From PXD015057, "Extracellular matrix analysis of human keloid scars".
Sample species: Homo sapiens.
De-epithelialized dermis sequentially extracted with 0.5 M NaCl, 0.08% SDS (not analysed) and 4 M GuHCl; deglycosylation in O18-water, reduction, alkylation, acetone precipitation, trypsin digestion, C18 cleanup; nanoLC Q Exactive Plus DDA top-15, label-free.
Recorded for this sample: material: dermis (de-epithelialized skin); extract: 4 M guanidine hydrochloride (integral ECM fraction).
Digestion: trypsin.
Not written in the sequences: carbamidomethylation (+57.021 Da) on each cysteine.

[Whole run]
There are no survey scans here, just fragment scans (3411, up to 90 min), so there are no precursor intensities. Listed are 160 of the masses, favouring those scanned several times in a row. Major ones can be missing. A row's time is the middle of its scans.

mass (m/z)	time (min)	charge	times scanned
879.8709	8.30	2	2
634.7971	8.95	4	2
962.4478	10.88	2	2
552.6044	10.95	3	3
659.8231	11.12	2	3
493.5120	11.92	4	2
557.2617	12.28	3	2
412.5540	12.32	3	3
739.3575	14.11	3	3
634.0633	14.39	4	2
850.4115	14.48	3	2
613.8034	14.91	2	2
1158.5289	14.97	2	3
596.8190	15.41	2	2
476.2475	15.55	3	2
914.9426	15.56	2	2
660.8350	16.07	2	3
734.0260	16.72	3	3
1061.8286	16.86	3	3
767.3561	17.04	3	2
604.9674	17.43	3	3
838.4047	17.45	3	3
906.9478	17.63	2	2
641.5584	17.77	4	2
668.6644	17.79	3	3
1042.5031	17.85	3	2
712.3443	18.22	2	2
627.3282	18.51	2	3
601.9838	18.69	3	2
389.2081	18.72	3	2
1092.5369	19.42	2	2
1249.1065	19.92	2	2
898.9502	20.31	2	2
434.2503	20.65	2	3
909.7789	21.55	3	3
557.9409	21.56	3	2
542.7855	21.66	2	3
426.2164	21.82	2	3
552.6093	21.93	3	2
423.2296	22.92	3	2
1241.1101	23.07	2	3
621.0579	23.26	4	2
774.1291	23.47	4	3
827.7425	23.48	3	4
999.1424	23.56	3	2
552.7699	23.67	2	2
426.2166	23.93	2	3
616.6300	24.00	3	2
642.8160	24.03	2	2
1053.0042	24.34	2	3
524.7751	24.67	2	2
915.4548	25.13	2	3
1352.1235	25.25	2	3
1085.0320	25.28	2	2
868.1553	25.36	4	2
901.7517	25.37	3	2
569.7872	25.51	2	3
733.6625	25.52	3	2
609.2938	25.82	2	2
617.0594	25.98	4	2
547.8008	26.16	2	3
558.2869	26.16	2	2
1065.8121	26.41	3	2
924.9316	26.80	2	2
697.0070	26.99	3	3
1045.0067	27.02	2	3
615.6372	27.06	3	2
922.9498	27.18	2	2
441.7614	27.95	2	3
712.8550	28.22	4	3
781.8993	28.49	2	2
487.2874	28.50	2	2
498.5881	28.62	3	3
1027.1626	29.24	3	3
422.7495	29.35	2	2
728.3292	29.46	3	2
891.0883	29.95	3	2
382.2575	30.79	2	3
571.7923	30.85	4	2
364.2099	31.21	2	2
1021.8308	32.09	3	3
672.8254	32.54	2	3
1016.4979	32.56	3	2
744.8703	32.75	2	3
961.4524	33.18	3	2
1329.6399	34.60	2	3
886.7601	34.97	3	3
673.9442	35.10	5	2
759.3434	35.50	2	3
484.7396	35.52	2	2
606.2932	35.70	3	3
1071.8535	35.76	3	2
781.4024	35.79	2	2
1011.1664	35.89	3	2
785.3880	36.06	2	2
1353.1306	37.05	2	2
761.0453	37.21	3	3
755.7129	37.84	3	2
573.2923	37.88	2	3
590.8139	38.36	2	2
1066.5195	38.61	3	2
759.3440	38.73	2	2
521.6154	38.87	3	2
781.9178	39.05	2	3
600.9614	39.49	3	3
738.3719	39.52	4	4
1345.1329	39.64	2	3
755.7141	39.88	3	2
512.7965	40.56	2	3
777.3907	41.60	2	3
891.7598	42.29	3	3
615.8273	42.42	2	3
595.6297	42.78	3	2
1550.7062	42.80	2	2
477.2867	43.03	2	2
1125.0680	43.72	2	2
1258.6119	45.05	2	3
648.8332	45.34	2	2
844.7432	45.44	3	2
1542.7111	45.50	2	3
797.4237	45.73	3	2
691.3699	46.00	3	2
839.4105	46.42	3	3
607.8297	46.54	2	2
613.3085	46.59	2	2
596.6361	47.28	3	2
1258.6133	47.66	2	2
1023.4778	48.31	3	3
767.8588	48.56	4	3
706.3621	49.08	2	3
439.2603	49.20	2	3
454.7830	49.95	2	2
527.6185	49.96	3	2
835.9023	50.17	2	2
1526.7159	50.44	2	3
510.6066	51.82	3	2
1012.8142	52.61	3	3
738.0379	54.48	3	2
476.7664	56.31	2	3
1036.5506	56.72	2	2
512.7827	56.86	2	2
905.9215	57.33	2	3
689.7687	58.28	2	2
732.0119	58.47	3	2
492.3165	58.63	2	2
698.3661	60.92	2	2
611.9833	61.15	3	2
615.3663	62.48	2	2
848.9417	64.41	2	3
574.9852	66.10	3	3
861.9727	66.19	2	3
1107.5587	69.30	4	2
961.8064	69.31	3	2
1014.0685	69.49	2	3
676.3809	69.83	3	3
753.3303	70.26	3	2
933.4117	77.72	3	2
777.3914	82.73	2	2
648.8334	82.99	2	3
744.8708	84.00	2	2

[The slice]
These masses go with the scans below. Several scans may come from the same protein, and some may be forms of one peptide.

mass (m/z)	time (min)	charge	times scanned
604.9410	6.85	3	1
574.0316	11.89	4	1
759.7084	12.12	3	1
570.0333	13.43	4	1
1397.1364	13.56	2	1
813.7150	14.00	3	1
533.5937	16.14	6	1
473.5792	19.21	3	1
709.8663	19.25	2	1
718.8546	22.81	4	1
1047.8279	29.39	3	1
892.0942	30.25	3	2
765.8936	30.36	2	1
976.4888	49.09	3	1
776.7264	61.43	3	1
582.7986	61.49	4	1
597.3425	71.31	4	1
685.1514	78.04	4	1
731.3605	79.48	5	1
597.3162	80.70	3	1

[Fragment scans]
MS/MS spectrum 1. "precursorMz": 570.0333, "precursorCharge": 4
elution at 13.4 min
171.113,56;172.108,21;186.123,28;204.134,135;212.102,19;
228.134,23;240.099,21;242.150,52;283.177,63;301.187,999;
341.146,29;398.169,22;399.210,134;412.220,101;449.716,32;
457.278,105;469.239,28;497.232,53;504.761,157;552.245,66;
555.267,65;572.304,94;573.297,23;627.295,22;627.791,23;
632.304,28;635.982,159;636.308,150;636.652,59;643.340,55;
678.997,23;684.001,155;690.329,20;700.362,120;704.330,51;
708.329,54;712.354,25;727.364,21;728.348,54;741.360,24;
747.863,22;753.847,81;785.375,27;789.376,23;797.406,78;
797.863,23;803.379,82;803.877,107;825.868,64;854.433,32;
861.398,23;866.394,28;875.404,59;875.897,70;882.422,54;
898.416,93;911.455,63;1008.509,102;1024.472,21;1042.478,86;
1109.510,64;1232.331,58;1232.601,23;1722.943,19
Proposed sequence: GGLGSP[Oxidation]GP[Oxidation]KGDKGEPGGPGADGVPGK
Confidence: 60%
Lower-ranked matches: none
Protein: Collagen alpha-1(III) chain (COL3A1, P02461), if the peptide is right
Peaks accounted for: {"y2": 204.13, "y3": 301.19, "y5": 457.28, "y6": 572.30, "y7": 643.34, "y8": 700.36, "y9": 797.41, "y9++": 399.21, "y10": 854.43, "y11": 911.46, "y12": 1008.51, "y12++": 504.76, "y17++": 747.86, "y21+++": 635.98, "y23+++": 684.00, "b3": 228.13, "b18++": 789.38, "y2-H2O": 186.12, "y3-H2O": 283.18, "int GL": 171.11, "int PGG": 212.10, "int P[Oxidation]K": 242.15, "int GEPG": 341.15, "int PGADG": 398.17, "int P[Oxidation]GP[Oxidation]K": 412.22, "int P[Oxidation]GP[Oxidation]KG": 469.24, "int PGADGV": 497.23}

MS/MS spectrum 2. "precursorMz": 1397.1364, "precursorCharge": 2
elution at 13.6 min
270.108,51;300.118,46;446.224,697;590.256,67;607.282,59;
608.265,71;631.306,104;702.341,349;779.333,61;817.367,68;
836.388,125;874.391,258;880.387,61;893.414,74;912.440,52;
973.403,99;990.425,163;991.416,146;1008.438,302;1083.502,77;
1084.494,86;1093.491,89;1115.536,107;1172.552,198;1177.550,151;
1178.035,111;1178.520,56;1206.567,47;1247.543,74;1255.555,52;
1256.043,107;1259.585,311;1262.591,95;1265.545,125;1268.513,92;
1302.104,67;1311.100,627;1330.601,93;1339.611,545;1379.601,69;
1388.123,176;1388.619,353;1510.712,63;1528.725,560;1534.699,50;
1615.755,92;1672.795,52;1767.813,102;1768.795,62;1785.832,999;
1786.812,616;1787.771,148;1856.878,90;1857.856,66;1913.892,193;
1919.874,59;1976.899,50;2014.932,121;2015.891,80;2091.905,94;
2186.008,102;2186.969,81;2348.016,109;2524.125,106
Proposed sequence: DGPP[Oxidation]GPAGNTGAP[Oxidation]GSP[Oxidation]GVSGP[Oxidation]KGDAGQP[Oxidation]GEK
Confidence: 70%
Lower-ranked matches: none
Protein: Collagen alpha-1(III) chain (COL3A1, P02461), if the peptide is right
Peaks accounted for: {"y4": 446.22, "y6": 631.31, "y7": 702.34, "y8": 817.37, "y9": 874.39, "y11": 1115.54, "y12": 1172.55, "y13": 1259.59, "y16": 1528.73, "y17": 1615.76, "y18": 1672.80, "y19": 1785.83, "y19++": 893.41, "y20": 1856.88, "y21": 1913.89, "y22": 2014.93, "y24": 2186.01, "y24++": 1093.49, "y26++": 1177.55, "y28": 2524.13, "y28++": 1262.59, "y29++": 1311.10, "y30++": 1339.61, "b3": 270.11, "b7": 608.27, "b9": 779.33, "b10": 880.39, "b12": 1008.44, "b14": 1178.52, "b15": 1265.55, "b18": 1534.70, "b22": 1919.87, "b23": 1976.90, "b24": 2091.91, "b27": 2348.02, "y16-H2O": 1510.71, "y19-H2O": 1767.81, "y19-NH3": 1768.80, "y24-H2O++": 1084.49, "y29-H2O++": 1302.10, "y30-H2O++": 1330.60, "b7-H2O": 590.26, "b12-H2O": 990.43, "b12-NH3": 991.42, "b15-H2O": 1247.54, "precursor-H2O++": 1388.12, "precursor-NH3++": 1388.62, "int P[Oxidation]GE": 300.12}

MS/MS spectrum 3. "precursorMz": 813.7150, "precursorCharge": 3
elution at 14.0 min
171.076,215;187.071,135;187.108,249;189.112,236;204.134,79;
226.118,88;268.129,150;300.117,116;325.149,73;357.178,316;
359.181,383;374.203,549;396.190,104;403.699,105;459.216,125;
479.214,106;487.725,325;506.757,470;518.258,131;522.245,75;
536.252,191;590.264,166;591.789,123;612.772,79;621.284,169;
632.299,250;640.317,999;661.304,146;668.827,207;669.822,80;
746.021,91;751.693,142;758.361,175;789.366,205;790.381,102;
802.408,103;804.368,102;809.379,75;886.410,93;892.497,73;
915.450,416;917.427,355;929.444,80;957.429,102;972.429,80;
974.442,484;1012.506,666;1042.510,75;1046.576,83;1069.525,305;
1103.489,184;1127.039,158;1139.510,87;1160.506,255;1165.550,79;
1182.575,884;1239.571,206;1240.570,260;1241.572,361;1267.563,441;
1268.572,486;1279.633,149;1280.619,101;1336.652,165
Proposed sequence: GEP[Oxidation]GPQGHAGAQGPP[Oxidation]GPP[Oxidation]GINGSP[Oxidation]GGK
Confidence: 70%
Lower-ranked matches: none
Protein: Collagen alpha-1(III) chain (COL3A1, P02461), if the peptide is right
Peaks accounted for: {"y2": 204.13, "y4": 374.20, "y6": 518.26, "y7": 632.30, "y9": 802.41, "y10": 915.45, "y11": 1012.51, "y11++": 506.76, "y12": 1069.53, "y13": 1182.58, "y13++": 591.79, "y14": 1279.63, "y14++": 640.32, "y15": 1336.65, "y15++": 668.83, "y21++": 929.44, "y25++": 1127.04, "y25+++": 751.69, "b2": 187.07, "b3": 300.12, "b12": 1103.49, "b13": 1160.51, "y2-NH3": 187.11, "y4-NH3": 357.18, "y13-NH3": 1165.55, "b11-H2O++": 479.21, "int P[Oxidation]G": 171.08, "int PQ": 226.12, "int P[Oxidation]GP": 268.13, "int GPP[Oxidation]G": 325.15, "int P[Oxidation]GPQ": 396.19, "int P[Oxidation]GPQGH": 590.26}

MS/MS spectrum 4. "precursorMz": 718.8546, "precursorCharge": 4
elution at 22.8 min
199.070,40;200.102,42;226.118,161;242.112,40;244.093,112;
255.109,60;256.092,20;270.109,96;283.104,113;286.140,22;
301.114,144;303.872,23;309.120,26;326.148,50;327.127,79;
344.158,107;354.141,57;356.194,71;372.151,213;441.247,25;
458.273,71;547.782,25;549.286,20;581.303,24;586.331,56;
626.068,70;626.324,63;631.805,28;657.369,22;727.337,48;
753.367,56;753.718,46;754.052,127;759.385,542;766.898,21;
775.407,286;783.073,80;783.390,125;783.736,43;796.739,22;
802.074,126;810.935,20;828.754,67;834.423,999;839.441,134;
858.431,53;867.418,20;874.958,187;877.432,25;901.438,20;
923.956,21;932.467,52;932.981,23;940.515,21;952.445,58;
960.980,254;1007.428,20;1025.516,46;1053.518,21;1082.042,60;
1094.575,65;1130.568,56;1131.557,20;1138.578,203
Proposed sequence: GDAGAPGAP[Oxidation]GGKGDAGAP[Oxidation]GERGPP[Oxidation]GLAGAP[Oxidation]GLR
Confidence: 50%
Lower-ranked matches: GDAGAP[Oxidation]GAPGGKGDAGAP[Oxidation]GERGPP[Oxidation]GLAGAP[Oxidation]GLR [20%]
Too few site-determining ions to place the modification firmly.
Protein: Collagen alpha-1(III) chain (COL3A1, P02461), if the peptide is right
Peaks accounted for, taking the likeliest candidate: {"y4": 458.27, "y6": 586.33, "y7": 657.37, "y10": 940.52, "y16++": 775.41, "y17++": 810.94, "y18++": 839.44, "y19++": 874.96, "y20++": 932.47, "y21++": 960.98, "y24++": 1082.04, "y25++": 1138.58, "y25+++": 759.39, "y26+++": 783.07, "y27+++": 802.07, "y28+++": 834.42, "b3": 244.09, "b4": 301.11, "b5": 372.15, "b12": 952.45, "y4-NH3": 441.25, "y16-NH3++": 766.90, "y20-NH3++": 923.96, "b4-H2O": 283.10, "b5-H2O": 354.14, "a5": 344.16, "int AGA": 200.10, "int GAP": 226.12, "int GAP[Oxidation]": 242.11, "int P[Oxidation]GGK": 356.19}

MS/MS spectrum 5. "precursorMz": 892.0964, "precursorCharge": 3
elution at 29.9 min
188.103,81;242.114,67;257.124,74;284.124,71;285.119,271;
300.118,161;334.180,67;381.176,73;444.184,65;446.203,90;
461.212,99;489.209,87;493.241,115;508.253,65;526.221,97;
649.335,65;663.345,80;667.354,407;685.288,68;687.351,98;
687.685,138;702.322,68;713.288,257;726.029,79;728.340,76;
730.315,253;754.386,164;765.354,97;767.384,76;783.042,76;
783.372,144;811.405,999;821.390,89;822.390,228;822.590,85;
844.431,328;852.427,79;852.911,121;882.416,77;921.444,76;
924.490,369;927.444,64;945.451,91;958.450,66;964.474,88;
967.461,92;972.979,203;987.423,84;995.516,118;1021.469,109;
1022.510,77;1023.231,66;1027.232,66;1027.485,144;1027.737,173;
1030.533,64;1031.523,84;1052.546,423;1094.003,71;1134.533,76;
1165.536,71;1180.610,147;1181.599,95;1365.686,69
Proposed sequence: GFP[Oxidation]GNP[Oxidation]GAP[Oxidation]GSPGPAGQQGAIGSP[Oxidation]GPAGPR
Confidence: 30%
Lower-ranked matches: none
Protein: Collagen alpha-1(III) chain (COL3A1, P02461), if the peptide is right
Peaks accounted for: {"y7": 667.35, "y7++": 334.18, "y8": 754.39, "y9": 811.41, "y10": 924.49, "y12": 1052.55, "y13": 1180.61, "y15": 1365.69, "y19++": 844.43, "y22++": 972.98, "b5": 489.21, "b8": 730.32, "b11": 987.42, "y22-NH3++": 964.47, "b8-NH3": 713.29, "a5": 461.21, "a8": 702.32, "int P[Oxidation]GA": 242.11, "int QQ": 257.12, "int P[Oxidation]GN": 285.12, "int P[Oxidation]GPAGP": 493.24, "int PGPAGQ": 508.25}

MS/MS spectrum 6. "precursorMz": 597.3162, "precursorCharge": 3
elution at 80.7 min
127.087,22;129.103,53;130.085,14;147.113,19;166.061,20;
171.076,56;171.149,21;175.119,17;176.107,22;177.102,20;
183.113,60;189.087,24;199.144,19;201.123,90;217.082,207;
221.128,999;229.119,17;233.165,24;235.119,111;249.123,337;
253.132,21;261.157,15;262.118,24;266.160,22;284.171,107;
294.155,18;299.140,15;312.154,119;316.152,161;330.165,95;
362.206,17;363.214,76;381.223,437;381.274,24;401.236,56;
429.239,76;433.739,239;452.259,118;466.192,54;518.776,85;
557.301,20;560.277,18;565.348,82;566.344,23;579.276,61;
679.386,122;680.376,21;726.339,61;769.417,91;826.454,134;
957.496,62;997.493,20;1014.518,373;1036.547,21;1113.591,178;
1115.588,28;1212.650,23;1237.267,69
Proposed sequence: TFLSEVVGMFNIAPHK
Confidence: 99%
Lower-ranked matches: none
Protein: Collagen alpha-6(VI) chain (COL6A6, A6NMZ7)
Peaks accounted for: {"y1": 147.11, "y2": 284.17, "y3": 381.22, "y4": 452.26, "y5": 565.35, "y6": 679.39, "y7": 826.45, "y8": 957.50, "y9": 1014.52, "y10": 1113.59, "y10++": 557.30, "y11": 1212.65, "b2": 249.12, "b3": 362.21, "y1-H2O": 129.10, "y1-NH3": 130.09, "y2-H2O": 266.16, "y3-H2O": 363.21, "y9-NH3": 997.49, "b5-H2O": 560.28, "a2": 221.13, "int VV-CO": 171.15, "int LS-H2O": 183.11, "int SE-CO": 189.09, "int VV": 199.14, "int LS": 201.12, "int SE": 217.08, "int EV": 229.12, "int FL-CO": 233.17, "int PH": 235.12, "int FL": 261.16, "int FN": 262.12, "int LSE-H2O": 312.15, "int SEV": 316.15, "int LSE": 330.17}

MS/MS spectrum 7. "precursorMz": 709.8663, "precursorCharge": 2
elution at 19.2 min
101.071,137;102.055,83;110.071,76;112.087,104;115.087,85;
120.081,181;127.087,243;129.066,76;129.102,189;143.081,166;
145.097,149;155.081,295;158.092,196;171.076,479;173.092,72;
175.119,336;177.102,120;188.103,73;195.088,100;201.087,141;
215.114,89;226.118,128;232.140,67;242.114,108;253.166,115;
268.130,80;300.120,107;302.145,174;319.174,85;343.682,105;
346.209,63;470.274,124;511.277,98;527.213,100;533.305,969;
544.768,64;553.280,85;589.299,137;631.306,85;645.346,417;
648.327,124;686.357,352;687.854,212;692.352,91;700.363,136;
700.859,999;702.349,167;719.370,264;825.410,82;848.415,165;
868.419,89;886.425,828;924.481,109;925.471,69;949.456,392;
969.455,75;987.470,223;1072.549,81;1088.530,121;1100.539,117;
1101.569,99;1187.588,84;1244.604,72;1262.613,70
Proposed sequence: EALRTEADTISGR
Confidence: 99%
Lower-ranked matches: none
Protein: Olfactomedin-like protein 3 (OLFML3, Q9NRN5)
Peaks accounted for: {"y1": 175.12, "y2": 232.14, "y3": 319.17, "y5": 533.31, "y6": 648.33, "y7": 719.37, "y8": 848.42, "y9": 949.46, "y10++": 553.28, "y12++": 645.35, "b2": 201.09, "b4": 470.27, "b6": 700.36, "b8": 886.43, "b9": 987.47, "b10": 1100.54, "b11": 1187.59, "b12": 1244.60, "y1-NH3": 158.09, "y2-NH3": 215.11, "y3-NH3": 302.15, "y6-NH3": 631.31, "y7-NH3": 702.35, "y10-NH3": 1088.53, "y10-NH3++": 544.77, "b8-H2O": 868.42, "b9-H2O": 969.46, "a1": 102.06, "a2": 173.09, "precursor-H2O++": 700.86, "Imm-R-NH3": 112.09}

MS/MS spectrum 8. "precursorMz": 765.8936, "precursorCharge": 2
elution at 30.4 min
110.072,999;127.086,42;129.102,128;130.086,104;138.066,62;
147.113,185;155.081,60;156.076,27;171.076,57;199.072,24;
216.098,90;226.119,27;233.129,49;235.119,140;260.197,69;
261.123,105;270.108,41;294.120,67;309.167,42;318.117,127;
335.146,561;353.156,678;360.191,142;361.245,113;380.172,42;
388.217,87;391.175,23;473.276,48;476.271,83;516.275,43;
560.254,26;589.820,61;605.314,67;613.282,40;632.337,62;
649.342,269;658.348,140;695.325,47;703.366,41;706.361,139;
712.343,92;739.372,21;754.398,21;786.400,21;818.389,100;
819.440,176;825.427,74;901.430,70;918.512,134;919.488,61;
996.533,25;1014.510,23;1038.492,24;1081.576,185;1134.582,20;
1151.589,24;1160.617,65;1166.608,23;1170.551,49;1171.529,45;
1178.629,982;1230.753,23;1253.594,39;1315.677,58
Proposed sequence: SQHPYVLTEDTLK
Confidence: 99%
Lower-ranked matches: none
Protein: Collagen alpha-3(VI) chain (COL6A3, P12111)
Peaks accounted for: {"y1": 147.11, "y2": 260.20, "y3": 361.25, "y4": 476.27, "y5": 605.31, "y6": 706.36, "y7": 819.44, "y8": 918.51, "y9": 1081.58, "y10": 1178.63, "y10++": 589.82, "y11": 1315.68, "y11++": 658.35, "b2": 216.10, "b3": 353.16, "b6": 712.34, "b7": 825.43, "b10": 1170.55, "y1-H2O": 129.10, "y1-NH3": 130.09, "y10-H2O": 1160.62, "y11-H2O++": 649.34, "b2-NH3": 199.07, "b3-H2O": 335.15, "b9-NH3": 1038.49, "int PY-CO": 233.13, "int HP": 235.12, "int PY": 261.12, "int PYV": 360.19, "int PYVL": 473.28, "int PYVLTE": 703.37, "Imm-H": 110.07}

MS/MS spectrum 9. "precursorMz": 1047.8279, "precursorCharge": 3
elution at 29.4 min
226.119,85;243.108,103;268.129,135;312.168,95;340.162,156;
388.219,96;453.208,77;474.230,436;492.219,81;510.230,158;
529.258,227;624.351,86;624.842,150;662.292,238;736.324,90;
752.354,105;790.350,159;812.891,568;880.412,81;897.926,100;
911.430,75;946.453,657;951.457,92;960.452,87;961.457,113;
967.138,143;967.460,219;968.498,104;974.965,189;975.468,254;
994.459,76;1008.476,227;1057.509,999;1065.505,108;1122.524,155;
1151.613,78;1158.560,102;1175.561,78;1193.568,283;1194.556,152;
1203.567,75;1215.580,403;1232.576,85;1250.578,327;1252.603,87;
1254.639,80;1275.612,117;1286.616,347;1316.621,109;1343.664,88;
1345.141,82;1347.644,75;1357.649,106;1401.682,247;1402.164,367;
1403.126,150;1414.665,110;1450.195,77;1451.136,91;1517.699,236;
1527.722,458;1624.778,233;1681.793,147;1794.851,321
Proposed sequence: GGAGPP[Oxidation]GP[Oxidation]EGGKGAAGPP[Oxidation]GPP[Oxidation]GAAGTPGLQGMP[Oxidation]GER
Confidence: 75%
Lower-ranked matches: none
Protein: Collagen alpha-1(III) chain (COL3A1, P02461), if the peptide is right
Peaks accounted for: {"y4": 474.23, "y6": 662.29, "y7": 790.35, "y9": 960.45, "y10": 1057.51, "y10++": 529.26, "y11": 1158.56, "y12": 1215.58, "y13": 1286.62, "y14": 1357.65, "y15": 1414.67, "y16": 1527.72, "y17": 1624.78, "y17++": 812.89, "y18": 1681.79, "y19": 1794.85, "y19++": 897.93, "y20++": 946.45, "y21++": 974.97, "y29++": 1316.62, "y30++": 1345.14, "y32++": 1450.20, "b4": 243.11, "b5": 340.16, "b6": 453.21, "b7": 510.23, "b12": 994.46, "b14": 1122.52, "b15": 1193.57, "b16": 1250.58, "b17": 1347.64, "b19": 1517.70, "y24-H2O++": 1065.51, "b7-H2O": 492.22, "b16-H2O": 1232.58, "a5": 312.17, "int AGP": 226.12, "int GPP[Oxidation]": 268.13, "y21++ iso1": 975.47}

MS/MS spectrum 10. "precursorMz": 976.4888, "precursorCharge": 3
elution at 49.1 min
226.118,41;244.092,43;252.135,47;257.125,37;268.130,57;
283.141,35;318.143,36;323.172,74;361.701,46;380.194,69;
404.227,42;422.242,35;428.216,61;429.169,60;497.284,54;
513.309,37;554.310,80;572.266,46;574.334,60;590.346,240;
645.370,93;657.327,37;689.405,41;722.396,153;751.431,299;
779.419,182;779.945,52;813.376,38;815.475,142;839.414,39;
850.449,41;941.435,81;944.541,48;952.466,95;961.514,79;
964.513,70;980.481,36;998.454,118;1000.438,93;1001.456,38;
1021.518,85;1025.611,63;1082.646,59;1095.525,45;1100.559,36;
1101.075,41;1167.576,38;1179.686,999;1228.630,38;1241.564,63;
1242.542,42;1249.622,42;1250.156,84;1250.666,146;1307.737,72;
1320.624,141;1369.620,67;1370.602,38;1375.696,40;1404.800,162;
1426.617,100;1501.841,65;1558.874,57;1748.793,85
Proposed sequence: GDAGQP[Oxidation]GEKGSP[Oxidation]GAQGPPGAPGPLGIAGITGAR
Confidence: 35%
Lower-ranked matches: none
Protein: Collagen alpha-1(III) chain (COL3A1, P02461), if the peptide is right
Peaks accounted for: {"y4": 404.23, "y6": 574.33, "y7": 645.37, "y9": 815.48, "y11": 1025.61, "y11++": 513.31, "y12": 1082.65, "y13": 1179.69, "y13++": 590.35, "y15": 1307.74, "y16": 1404.80, "y17": 1501.84, "y17++": 751.43, "y18": 1558.87, "y18++": 779.95, "y22++": 964.51, "y28++": 1250.16, "b3": 244.09, "b5": 429.17, "b11": 1000.44, "b15": 1369.62, "b16": 1426.62, "b20": 1748.79, "int PGA": 226.12, "int GPP": 252.14, "int AGQ": 257.13, "int QGP": 283.14, "int PPGA": 323.17, "int QGPP": 380.19, "int PGPLG": 422.24, "int P[Oxidation]GEK": 428.22, "int P[Oxidation]GEKGS": 572.27, "y28++ iso1": 1250.67}

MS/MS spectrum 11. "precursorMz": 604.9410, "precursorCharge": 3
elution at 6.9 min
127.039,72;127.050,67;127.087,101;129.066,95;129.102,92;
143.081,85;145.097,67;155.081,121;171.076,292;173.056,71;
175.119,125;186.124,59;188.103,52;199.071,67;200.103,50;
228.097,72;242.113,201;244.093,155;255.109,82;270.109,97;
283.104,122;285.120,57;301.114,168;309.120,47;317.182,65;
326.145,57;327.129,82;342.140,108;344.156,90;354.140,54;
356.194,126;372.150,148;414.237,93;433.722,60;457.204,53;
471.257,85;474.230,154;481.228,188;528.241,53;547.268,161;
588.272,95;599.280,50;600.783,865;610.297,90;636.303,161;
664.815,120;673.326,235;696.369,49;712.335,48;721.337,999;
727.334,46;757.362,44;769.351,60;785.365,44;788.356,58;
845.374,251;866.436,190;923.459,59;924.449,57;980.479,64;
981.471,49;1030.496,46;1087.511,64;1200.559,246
Proposed sequence: GDAGAP[Oxidation]GAP[Oxidation]GGKGDAGAP[Oxidation]GER
Confidence: 75%
Lower-ranked matches: none
Protein: Collagen alpha-1(III) chain (COL3A1, P02461), if the peptide is right
Peaks accounted for: {"y1": 175.12, "y4": 474.23, "y7": 673.33, "y8": 788.36, "y9": 845.37, "y11": 1030.50, "y12": 1087.51, "y13": 1200.56, "y13++": 600.78, "y14++": 636.30, "y15++": 664.82, "y16++": 721.34, "y18++": 785.37, "b2": 173.06, "b3": 244.09, "b4": 301.11, "b5": 372.15, "y3-NH3": 344.16, "y4-NH3": 457.20, "y5-NH3": 528.24, "y16-H2O++": 712.34, "b4-H2O": 283.10, "b5-H2O": 354.14, "int AG": 129.07, "int P[Oxidation]G-CO": 143.08, "int P[Oxidation]G": 171.08, "int GK": 186.12, "int AGA": 200.10, "int P[Oxidation]GG": 228.10, "int GAP[Oxidation]": 242.11, "int P[Oxidation]GGK": 356.19}

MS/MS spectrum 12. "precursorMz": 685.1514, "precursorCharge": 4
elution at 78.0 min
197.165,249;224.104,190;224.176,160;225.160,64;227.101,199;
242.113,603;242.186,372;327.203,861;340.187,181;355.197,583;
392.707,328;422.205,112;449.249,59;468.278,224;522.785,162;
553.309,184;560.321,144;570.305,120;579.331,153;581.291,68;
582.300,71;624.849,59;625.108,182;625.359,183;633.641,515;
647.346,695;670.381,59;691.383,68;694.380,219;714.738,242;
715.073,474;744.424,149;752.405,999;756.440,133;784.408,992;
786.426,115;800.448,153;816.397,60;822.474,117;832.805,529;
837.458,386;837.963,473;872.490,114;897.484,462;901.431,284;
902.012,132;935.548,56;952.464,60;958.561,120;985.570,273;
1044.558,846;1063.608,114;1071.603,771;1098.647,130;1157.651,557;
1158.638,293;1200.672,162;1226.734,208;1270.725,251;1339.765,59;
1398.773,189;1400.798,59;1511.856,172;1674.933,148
Proposed sequence: KIPSGLPELKYLQIIFLHSNSIAR
Confidence: 99%
Lower-ranked matches: none
Protein: Asporin (ASPN, Q9BXN1)
Peaks accounted for: {"y5": 560.32, "y6": 647.35, "y7": 784.41, "y7++": 392.71, "y8": 897.48, "y8++": 449.25, "y9": 1044.56, "y9++": 522.79, "y10": 1157.65, "y10++": 579.33, "y11": 1270.73, "y12": 1398.77, "y13": 1511.86, "y13++": 756.44, "y14": 1674.93, "y14++": 837.96, "y15++": 902.01, "y16++": 958.56, "y18++": 1071.60, "y18+++": 714.74, "y21+++": 800.45, "y22+++": 832.81, "b2": 242.19, "b8": 822.47, "b9": 935.55, "b9++": 468.28, "b11": 1226.73, "y12-NH3++": 691.38, "b2-H2O": 224.18, "b2-NH3": 225.16, "int PSG-H2O": 224.10, "int PE": 227.10, "int PSG": 242.11, "int LPE": 340.19, "int IPSG": 355.20, "int PSGLPE": 581.29, "int PELKYL": 744.42, "y18+++ iso1": 715.07}

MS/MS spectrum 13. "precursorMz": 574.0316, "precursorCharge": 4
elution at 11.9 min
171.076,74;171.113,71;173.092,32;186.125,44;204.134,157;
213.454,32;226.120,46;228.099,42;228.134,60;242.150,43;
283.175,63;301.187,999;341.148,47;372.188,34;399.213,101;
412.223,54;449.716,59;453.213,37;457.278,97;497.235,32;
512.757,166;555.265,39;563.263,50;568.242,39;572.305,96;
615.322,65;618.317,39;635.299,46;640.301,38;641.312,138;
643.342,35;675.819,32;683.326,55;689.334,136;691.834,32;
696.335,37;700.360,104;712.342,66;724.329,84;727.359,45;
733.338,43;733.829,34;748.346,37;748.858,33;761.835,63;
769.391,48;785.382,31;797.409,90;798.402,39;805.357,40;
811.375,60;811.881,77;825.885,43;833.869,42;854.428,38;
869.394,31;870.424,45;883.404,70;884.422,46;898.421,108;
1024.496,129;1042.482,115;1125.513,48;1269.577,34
Proposed sequence: GGLGSP[Oxidation]GP[Oxidation]KGDKGEP[Oxidation]GGPGADGVPGK
Confidence: 55%
Lower-ranked matches: none
Protein: Collagen alpha-1(III) chain (COL3A1, P02461), if the peptide is right
Peaks accounted for: {"y2": 204.13, "y3": 301.19, "y5": 457.28, "y6": 572.31, "y7": 643.34, "y8": 700.36, "y9": 797.41, "y9++": 399.21, "y10": 854.43, "y12": 1024.50, "y12++": 512.76, "y16++": 727.36, "y21+++": 641.31, "y23+++": 689.33, "b3": 228.13, "b5": 372.19, "b14++": 635.30, "b15++": 691.83, "b17++": 748.86, "b19++": 825.89, "y2-H2O": 186.13, "y3-H2O": 283.18, "y8-NH3": 683.33, "int P[Oxidation]G": 171.08, "int GL": 171.11, "int PGA": 226.12, "int P[Oxidation]GG": 228.10, "int P[Oxidation]K": 242.15, "int PGAD": 341.15, "int P[Oxidation]GP[Oxidation]K": 412.22, "int PGADGV": 497.24}

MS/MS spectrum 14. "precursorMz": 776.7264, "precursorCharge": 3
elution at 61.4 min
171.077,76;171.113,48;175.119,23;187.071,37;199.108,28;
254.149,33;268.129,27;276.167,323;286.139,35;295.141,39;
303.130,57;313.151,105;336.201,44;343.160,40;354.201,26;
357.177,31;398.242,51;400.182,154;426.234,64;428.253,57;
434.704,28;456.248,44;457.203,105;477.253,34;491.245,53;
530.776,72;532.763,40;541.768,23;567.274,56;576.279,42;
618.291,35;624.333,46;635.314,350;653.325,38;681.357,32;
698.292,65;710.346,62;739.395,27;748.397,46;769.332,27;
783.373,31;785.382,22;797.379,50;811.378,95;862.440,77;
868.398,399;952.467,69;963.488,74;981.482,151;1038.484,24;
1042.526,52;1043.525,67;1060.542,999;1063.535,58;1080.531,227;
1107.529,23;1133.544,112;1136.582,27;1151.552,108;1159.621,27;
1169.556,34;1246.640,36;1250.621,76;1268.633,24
Proposed sequence: VVHCSDLGLTSVPTNIPFDTR
Confidence: 99%
Lower-ranked matches: none
Protein: Asporin (ASPN, Q9BXN1)
Peaks accounted for: {"y1": 175.12, "y2": 276.17, "y5": 635.31, "y6": 748.40, "y7": 862.44, "y8": 963.49, "y9": 1060.54, "y9++": 530.78, "y10": 1159.62, "y11": 1246.64, "b3": 336.20, "b6": 698.29, "b7": 811.38, "b8": 868.40, "b8++": 434.70, "b9": 981.48, "b9++": 491.25, "b10++": 541.77, "b11": 1169.56, "b12": 1268.63, "y5-NH3": 618.29, "y9-H2O": 1042.53, "y9-NH3": 1043.53, "b10-H2O++": 532.76, "b11-H2O": 1151.55, "b11-H2O++": 576.28, "b12-H2O": 1250.62, "int LG": 171.11, "int PT": 199.11, "int DLG": 286.14, "int PTN-H2O": 295.14, "int PTN": 313.15, "int PTNI": 426.23}

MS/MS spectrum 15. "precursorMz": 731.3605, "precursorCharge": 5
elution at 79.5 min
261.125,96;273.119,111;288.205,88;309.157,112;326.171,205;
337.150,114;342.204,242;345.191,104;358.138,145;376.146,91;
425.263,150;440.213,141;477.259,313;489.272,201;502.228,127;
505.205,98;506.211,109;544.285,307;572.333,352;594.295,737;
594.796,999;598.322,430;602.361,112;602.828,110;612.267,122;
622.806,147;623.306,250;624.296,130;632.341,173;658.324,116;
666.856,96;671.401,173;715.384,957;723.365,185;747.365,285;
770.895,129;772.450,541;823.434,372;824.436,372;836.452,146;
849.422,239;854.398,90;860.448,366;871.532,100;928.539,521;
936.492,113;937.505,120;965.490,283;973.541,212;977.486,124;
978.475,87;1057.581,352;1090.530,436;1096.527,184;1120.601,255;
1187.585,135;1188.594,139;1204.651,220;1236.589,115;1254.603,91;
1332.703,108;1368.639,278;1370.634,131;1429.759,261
Proposed sequence: GMNALHVLEMSANPLDNN[Deamidated]GIEPGAFEGVTVFHIR with an M+2 precursor
Confidence: 70%
Lower-ranked matches: GMNALHVLEMSANPLDN[Deamidated]NGIEPGAFEGVTVFHIR with an M+2 precursor [15%]
Protein: Asporin (ASPN, Q9BXN1)
Peaks accounted for, taking the likeliest candidate: {"y2": 288.21, "y3": 425.26, "y4": 572.33, "y5": 671.40, "y6": 772.45, "y8": 928.54, "y9": 1057.58, "y10": 1204.65, "y10++": 602.83, "y12": 1332.70, "y12++": 666.86, "y13": 1429.76, "y13++": 715.38, "y13+++": 477.26, "b6": 624.30, "b7": 723.37, "b8": 836.45, "b9": 965.49, "b10": 1096.53, "b12": 1254.60, "b13": 1368.64, "y14-H2O++": 770.90, "b12-H2O": 1236.59, "int SAN": 273.12, "int PLD": 326.17, "int VLE": 342.20, "int NPLD": 440.21, "int PGAFE": 502.23, "int PLDNN[Deamidated]G": 612.27}

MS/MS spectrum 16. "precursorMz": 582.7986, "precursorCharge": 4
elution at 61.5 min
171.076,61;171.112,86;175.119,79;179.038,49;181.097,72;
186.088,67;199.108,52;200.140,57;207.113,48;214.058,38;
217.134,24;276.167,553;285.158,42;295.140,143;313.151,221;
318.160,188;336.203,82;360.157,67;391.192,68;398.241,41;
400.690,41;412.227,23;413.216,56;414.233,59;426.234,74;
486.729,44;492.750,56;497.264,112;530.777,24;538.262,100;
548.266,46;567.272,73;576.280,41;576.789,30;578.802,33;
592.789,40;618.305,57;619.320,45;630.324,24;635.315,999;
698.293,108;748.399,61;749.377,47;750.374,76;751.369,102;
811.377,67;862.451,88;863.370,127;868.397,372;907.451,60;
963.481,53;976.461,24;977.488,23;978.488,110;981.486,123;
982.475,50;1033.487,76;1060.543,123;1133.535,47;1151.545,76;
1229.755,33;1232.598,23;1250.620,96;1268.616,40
The same neutral mass as scan 14, in a different charge state and at about the same time. Shared peaks include scan 14's b9, y1, y2, y5, y6, y8, y9 and y9++.
Proposed sequence: VVHCSDLGLTSVPTNIPFDTR
Confidence: 99%
Lower-ranked matches: none
Protein: Asporin (ASPN, Q9BXN1)
Peaks accounted for: {"y1": 175.12, "y2": 276.17, "y3": 391.19, "y4": 538.26, "y5": 635.32, "y5++": 318.16, "y6": 748.40, "y8": 963.48, "y9": 1060.54, "y9++": 530.78, "b3": 336.20, "b6": 698.29, "b7": 811.38, "b8": 868.40, "b9": 981.49, "b11-H2O": 1151.55, "b11-H2O++": 576.28, "b12-H2O": 1250.62, "int LG": 171.11, "int PT-H2O": 181.10, "int PT": 199.11, "int PTN-H2O": 295.14, "int PTN": 313.15, "int PFD": 360.16, "int PTNI": 426.23}

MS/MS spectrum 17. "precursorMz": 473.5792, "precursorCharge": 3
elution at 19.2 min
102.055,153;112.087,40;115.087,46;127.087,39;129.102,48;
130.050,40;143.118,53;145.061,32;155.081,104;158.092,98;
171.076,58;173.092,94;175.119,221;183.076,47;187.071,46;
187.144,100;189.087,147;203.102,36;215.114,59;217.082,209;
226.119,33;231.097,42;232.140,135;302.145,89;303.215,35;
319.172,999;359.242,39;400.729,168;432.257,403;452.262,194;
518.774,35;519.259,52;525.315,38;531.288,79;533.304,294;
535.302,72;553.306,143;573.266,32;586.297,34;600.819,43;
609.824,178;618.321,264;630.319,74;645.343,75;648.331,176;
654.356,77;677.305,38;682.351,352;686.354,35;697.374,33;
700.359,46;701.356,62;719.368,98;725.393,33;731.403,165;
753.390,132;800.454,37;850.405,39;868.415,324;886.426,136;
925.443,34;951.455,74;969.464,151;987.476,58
Same neutral mass as scan 7, at another charge and at about the same time. The peaks in common include scan 7's b9, y1, y2, y3, y5, y6, y7 and y12++.
Proposed sequence: EALRTEADTISGR
Confidence: 99%
Lower-ranked matches: none
Protein: Olfactomedin-like protein 3 (OLFML3, Q9NRN5)
Peaks accounted for: {"y1": 175.12, "y2": 232.14, "y3": 319.17, "y4": 432.26, "y5": 533.30, "y6": 648.33, "y7": 719.37, "y11++": 609.82, "y12++": 645.34, "b6": 700.36, "b8": 886.43, "b9": 987.48, "y1-NH3": 158.09, "y2-NH3": 215.11, "y3-NH3": 302.15, "y6-H2O": 630.32, "y7-H2O": 701.36, "y11-H2O++": 600.82, "b2-H2O": 183.08, "b4-H2O": 452.26, "b5-H2O": 553.31, "b6-H2O": 682.35, "b7-H2O": 753.39, "b8-H2O": 868.42, "b9-H2O": 969.46, "a1": 102.06, "a2": 173.09, "int SG": 145.06, "int AD": 187.07, "int DT-CO": 189.09, "int TE-CO": 203.10, "int DT": 217.08, "int TE": 231.10, "Imm-R-NH3": 112.09}

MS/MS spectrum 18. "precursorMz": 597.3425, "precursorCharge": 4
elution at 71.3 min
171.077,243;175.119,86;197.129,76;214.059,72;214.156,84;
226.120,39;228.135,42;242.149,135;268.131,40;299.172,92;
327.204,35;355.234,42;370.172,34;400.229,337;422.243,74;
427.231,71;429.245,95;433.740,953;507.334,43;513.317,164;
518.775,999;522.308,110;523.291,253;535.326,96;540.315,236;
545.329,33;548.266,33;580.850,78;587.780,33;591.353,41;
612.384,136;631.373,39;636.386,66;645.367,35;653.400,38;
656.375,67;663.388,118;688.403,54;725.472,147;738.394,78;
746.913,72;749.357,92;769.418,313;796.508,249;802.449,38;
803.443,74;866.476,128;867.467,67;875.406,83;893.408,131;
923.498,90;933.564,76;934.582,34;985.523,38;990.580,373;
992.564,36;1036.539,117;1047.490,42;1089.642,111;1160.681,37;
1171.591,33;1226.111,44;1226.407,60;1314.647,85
Proposed sequence: QLINALQIN[Deamidated]NTAVGHALVLPAGR with an M+2 precursor
Confidence: 70%
Lower-ranked matches: QLINALQINN[Deamidated]TAVGHALVLPAGR with an M+2 precursor [15%]
Protein: Collagen alpha-3(VI) chain (COL6A3, P12111)
Peaks accounted for, taking the likeliest candidate: {"y1": 175.12, "y4": 400.23, "y5": 513.32, "y6": 612.38, "y7": 725.47, "y8": 796.51, "y9": 933.56, "y10": 990.58, "y11": 1089.64, "y11++": 545.33, "y12": 1160.68, "y12++": 580.85, "y13++": 631.37, "y14++": 688.40, "y16++": 802.45, "y17++": 866.48, "b2": 242.15, "b3": 355.23, "b5": 540.32, "b6": 653.40, "b5-H2O": 522.31, "b5-NH3": 523.29, "a2": 214.16, "int PAG": 226.12, "int AVG": 228.14, "int INA": 299.17, "int NALQ": 427.23}

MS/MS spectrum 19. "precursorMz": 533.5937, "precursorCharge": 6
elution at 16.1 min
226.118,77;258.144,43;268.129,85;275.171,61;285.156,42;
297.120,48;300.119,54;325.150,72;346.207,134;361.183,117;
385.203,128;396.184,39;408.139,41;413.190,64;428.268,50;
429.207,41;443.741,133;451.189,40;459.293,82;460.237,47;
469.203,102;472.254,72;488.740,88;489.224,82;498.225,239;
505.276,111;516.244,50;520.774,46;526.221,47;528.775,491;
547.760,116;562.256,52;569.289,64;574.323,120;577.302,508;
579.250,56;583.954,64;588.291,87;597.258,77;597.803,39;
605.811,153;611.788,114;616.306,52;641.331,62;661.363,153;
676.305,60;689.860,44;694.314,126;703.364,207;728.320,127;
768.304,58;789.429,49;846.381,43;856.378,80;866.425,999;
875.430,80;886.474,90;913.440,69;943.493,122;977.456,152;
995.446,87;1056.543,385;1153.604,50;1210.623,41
Proposed sequence: unidentified

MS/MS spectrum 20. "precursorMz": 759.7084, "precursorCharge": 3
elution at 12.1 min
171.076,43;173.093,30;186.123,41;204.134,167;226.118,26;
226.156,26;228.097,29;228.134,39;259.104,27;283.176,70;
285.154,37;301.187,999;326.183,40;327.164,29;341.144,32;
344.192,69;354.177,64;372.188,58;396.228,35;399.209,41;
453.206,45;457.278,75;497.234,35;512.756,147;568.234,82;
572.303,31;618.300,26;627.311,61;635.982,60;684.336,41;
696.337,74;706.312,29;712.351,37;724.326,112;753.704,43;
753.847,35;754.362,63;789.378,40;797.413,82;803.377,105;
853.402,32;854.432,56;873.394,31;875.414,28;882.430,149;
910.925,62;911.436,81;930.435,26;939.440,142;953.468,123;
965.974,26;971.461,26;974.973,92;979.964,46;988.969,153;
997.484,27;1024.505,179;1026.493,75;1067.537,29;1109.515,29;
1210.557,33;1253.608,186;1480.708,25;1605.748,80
Proposed sequence: GGLGSP[Oxidation]GPKGDKGEP[Oxidation]GGPGADGVPGK
Confidence: 65%
Lower-ranked matches: none
Protein: Collagen alpha-1(III) chain (COL3A1, P02461), if the peptide is right
Peaks accounted for: {"y2": 204.13, "y3": 301.19, "y5": 457.28, "y6": 572.30, "y9": 797.41, "y9++": 399.21, "y10": 854.43, "y12": 1024.51, "y12++": 512.76, "y14": 1210.56, "y21++": 953.47, "b3": 228.13, "b4": 285.15, "b5": 372.19, "b11": 939.44, "b12": 1067.54, "b14": 1253.61, "b14++": 627.31, "b16++": 712.35, "b17": 1480.71, "b18++": 789.38, "b20++": 853.40, "b21++": 910.93, "b23++": 988.97, "y2-H2O": 186.12, "y3-H2O": 283.18, "b5-H2O": 354.18, "b14-H2O++": 618.30, "b22-H2O++": 930.44, "b23-H2O++": 979.96, "a5": 344.19, "precursor-H2O+++": 753.70, "int P[Oxidation]G": 171.08, "int PGA": 226.12, "int PK": 226.16, "int P[Oxidation]GG": 228.10, "int PGAD": 341.14, "int P[Oxidation]GGPGA": 453.21, "int PGADGV": 497.23}

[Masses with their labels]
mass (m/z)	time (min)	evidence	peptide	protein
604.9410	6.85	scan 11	GDAGAP[Oxidation]GAP[Oxidation]GGKGDAGAP[Oxidation]GER (uncertain)	COL3A1, if the peptide is right
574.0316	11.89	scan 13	GGLGSP[Oxidation]GP[Oxidation]KGDKGEP[Oxidation]GGPGADGVPGK (uncertain)	COL3A1, if the peptide is right
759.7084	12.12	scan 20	GGLGSP[Oxidation]GPKGDKGEP[Oxidation]GGPGADGVPGK (uncertain)	COL3A1, if the peptide is right
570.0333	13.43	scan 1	GGLGSP[Oxidation]GP[Oxidation]KGDKGEPGGPGADGVPGK (uncertain)	COL3A1, if the peptide is right
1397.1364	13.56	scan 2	DGPP[Oxidation]GPAGNTGAP[Oxidation]GSP[Oxidation]GVSGP[Oxidation]KGDAGQP[Oxidation]GEK (uncertain)	COL3A1, if the peptide is right
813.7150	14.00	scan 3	GEP[Oxidation]GPQGHAGAQGPP[Oxidation]GPP[Oxidation]GINGSP[Oxidation]GGK (uncertain)	COL3A1, if the peptide is right
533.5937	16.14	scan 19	unknown	-
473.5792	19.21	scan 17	EALRTEADTISGR	OLFML3
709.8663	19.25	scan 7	EALRTEADTISGR	OLFML3
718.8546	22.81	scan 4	GDAGAPGAP[Oxidation]GGKGDAGAP[Oxidation]GERGPP[Oxidation]GLAGAP[Oxidation]GLR (only a guess)	COL3A1, if the peptide is right
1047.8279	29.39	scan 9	GGAGPP[Oxidation]GP[Oxidation]EGGKGAAGPP[Oxidation]GPP[Oxidation]GAAGTPGLQGMP[Oxidation]GER (uncertain)	COL3A1, if the peptide is right
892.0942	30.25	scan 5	GFP[Oxidation]GNP[Oxidation]GAP[Oxidation]GSPGPAGQQGAIGSP[Oxidation]GPAGPR (only a guess)	COL3A1, if the peptide is right
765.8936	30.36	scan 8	SQHPYVLTEDTLK	COL6A3
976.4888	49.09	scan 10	GDAGQP[Oxidation]GEKGSP[Oxidation]GAQGPPGAPGPLGIAGITGAR (only a guess)	COL3A1, if the peptide is right
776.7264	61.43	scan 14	VVHCSDLGLTSVPTNIPFDTR	ASPN
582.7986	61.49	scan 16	VVHCSDLGLTSVPTNIPFDTR	ASPN
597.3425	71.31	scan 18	QLINALQIN[Deamidated]NTAVGHALVLPAGR with an M+2 precursor (uncertain)	COL6A3
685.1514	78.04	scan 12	KIPSGLPELKYLQIIFLHSNSIAR	ASPN
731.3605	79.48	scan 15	GMNALHVLEMSANPLDNN[Deamidated]GIEPGAFEGVTVFHIR with an M+2 precursor (uncertain)	ASPN
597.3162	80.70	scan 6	TFLSEVVGMFNIAPHK	COL6A6

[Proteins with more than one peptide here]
- Scans 8 and 18: 2 peptides of Collagen alpha-3(VI) chain (COL6A3, P12111). These scans cover residues 1919-1931 and 2550-2572 of its 3177 residues.
- Scans 12, 14, 15 and 16: 3 peptides of Asporin (ASPN, Q9BXN1). These scans cover residues 85-105, 193-226 and 303-326 of its 380 residues.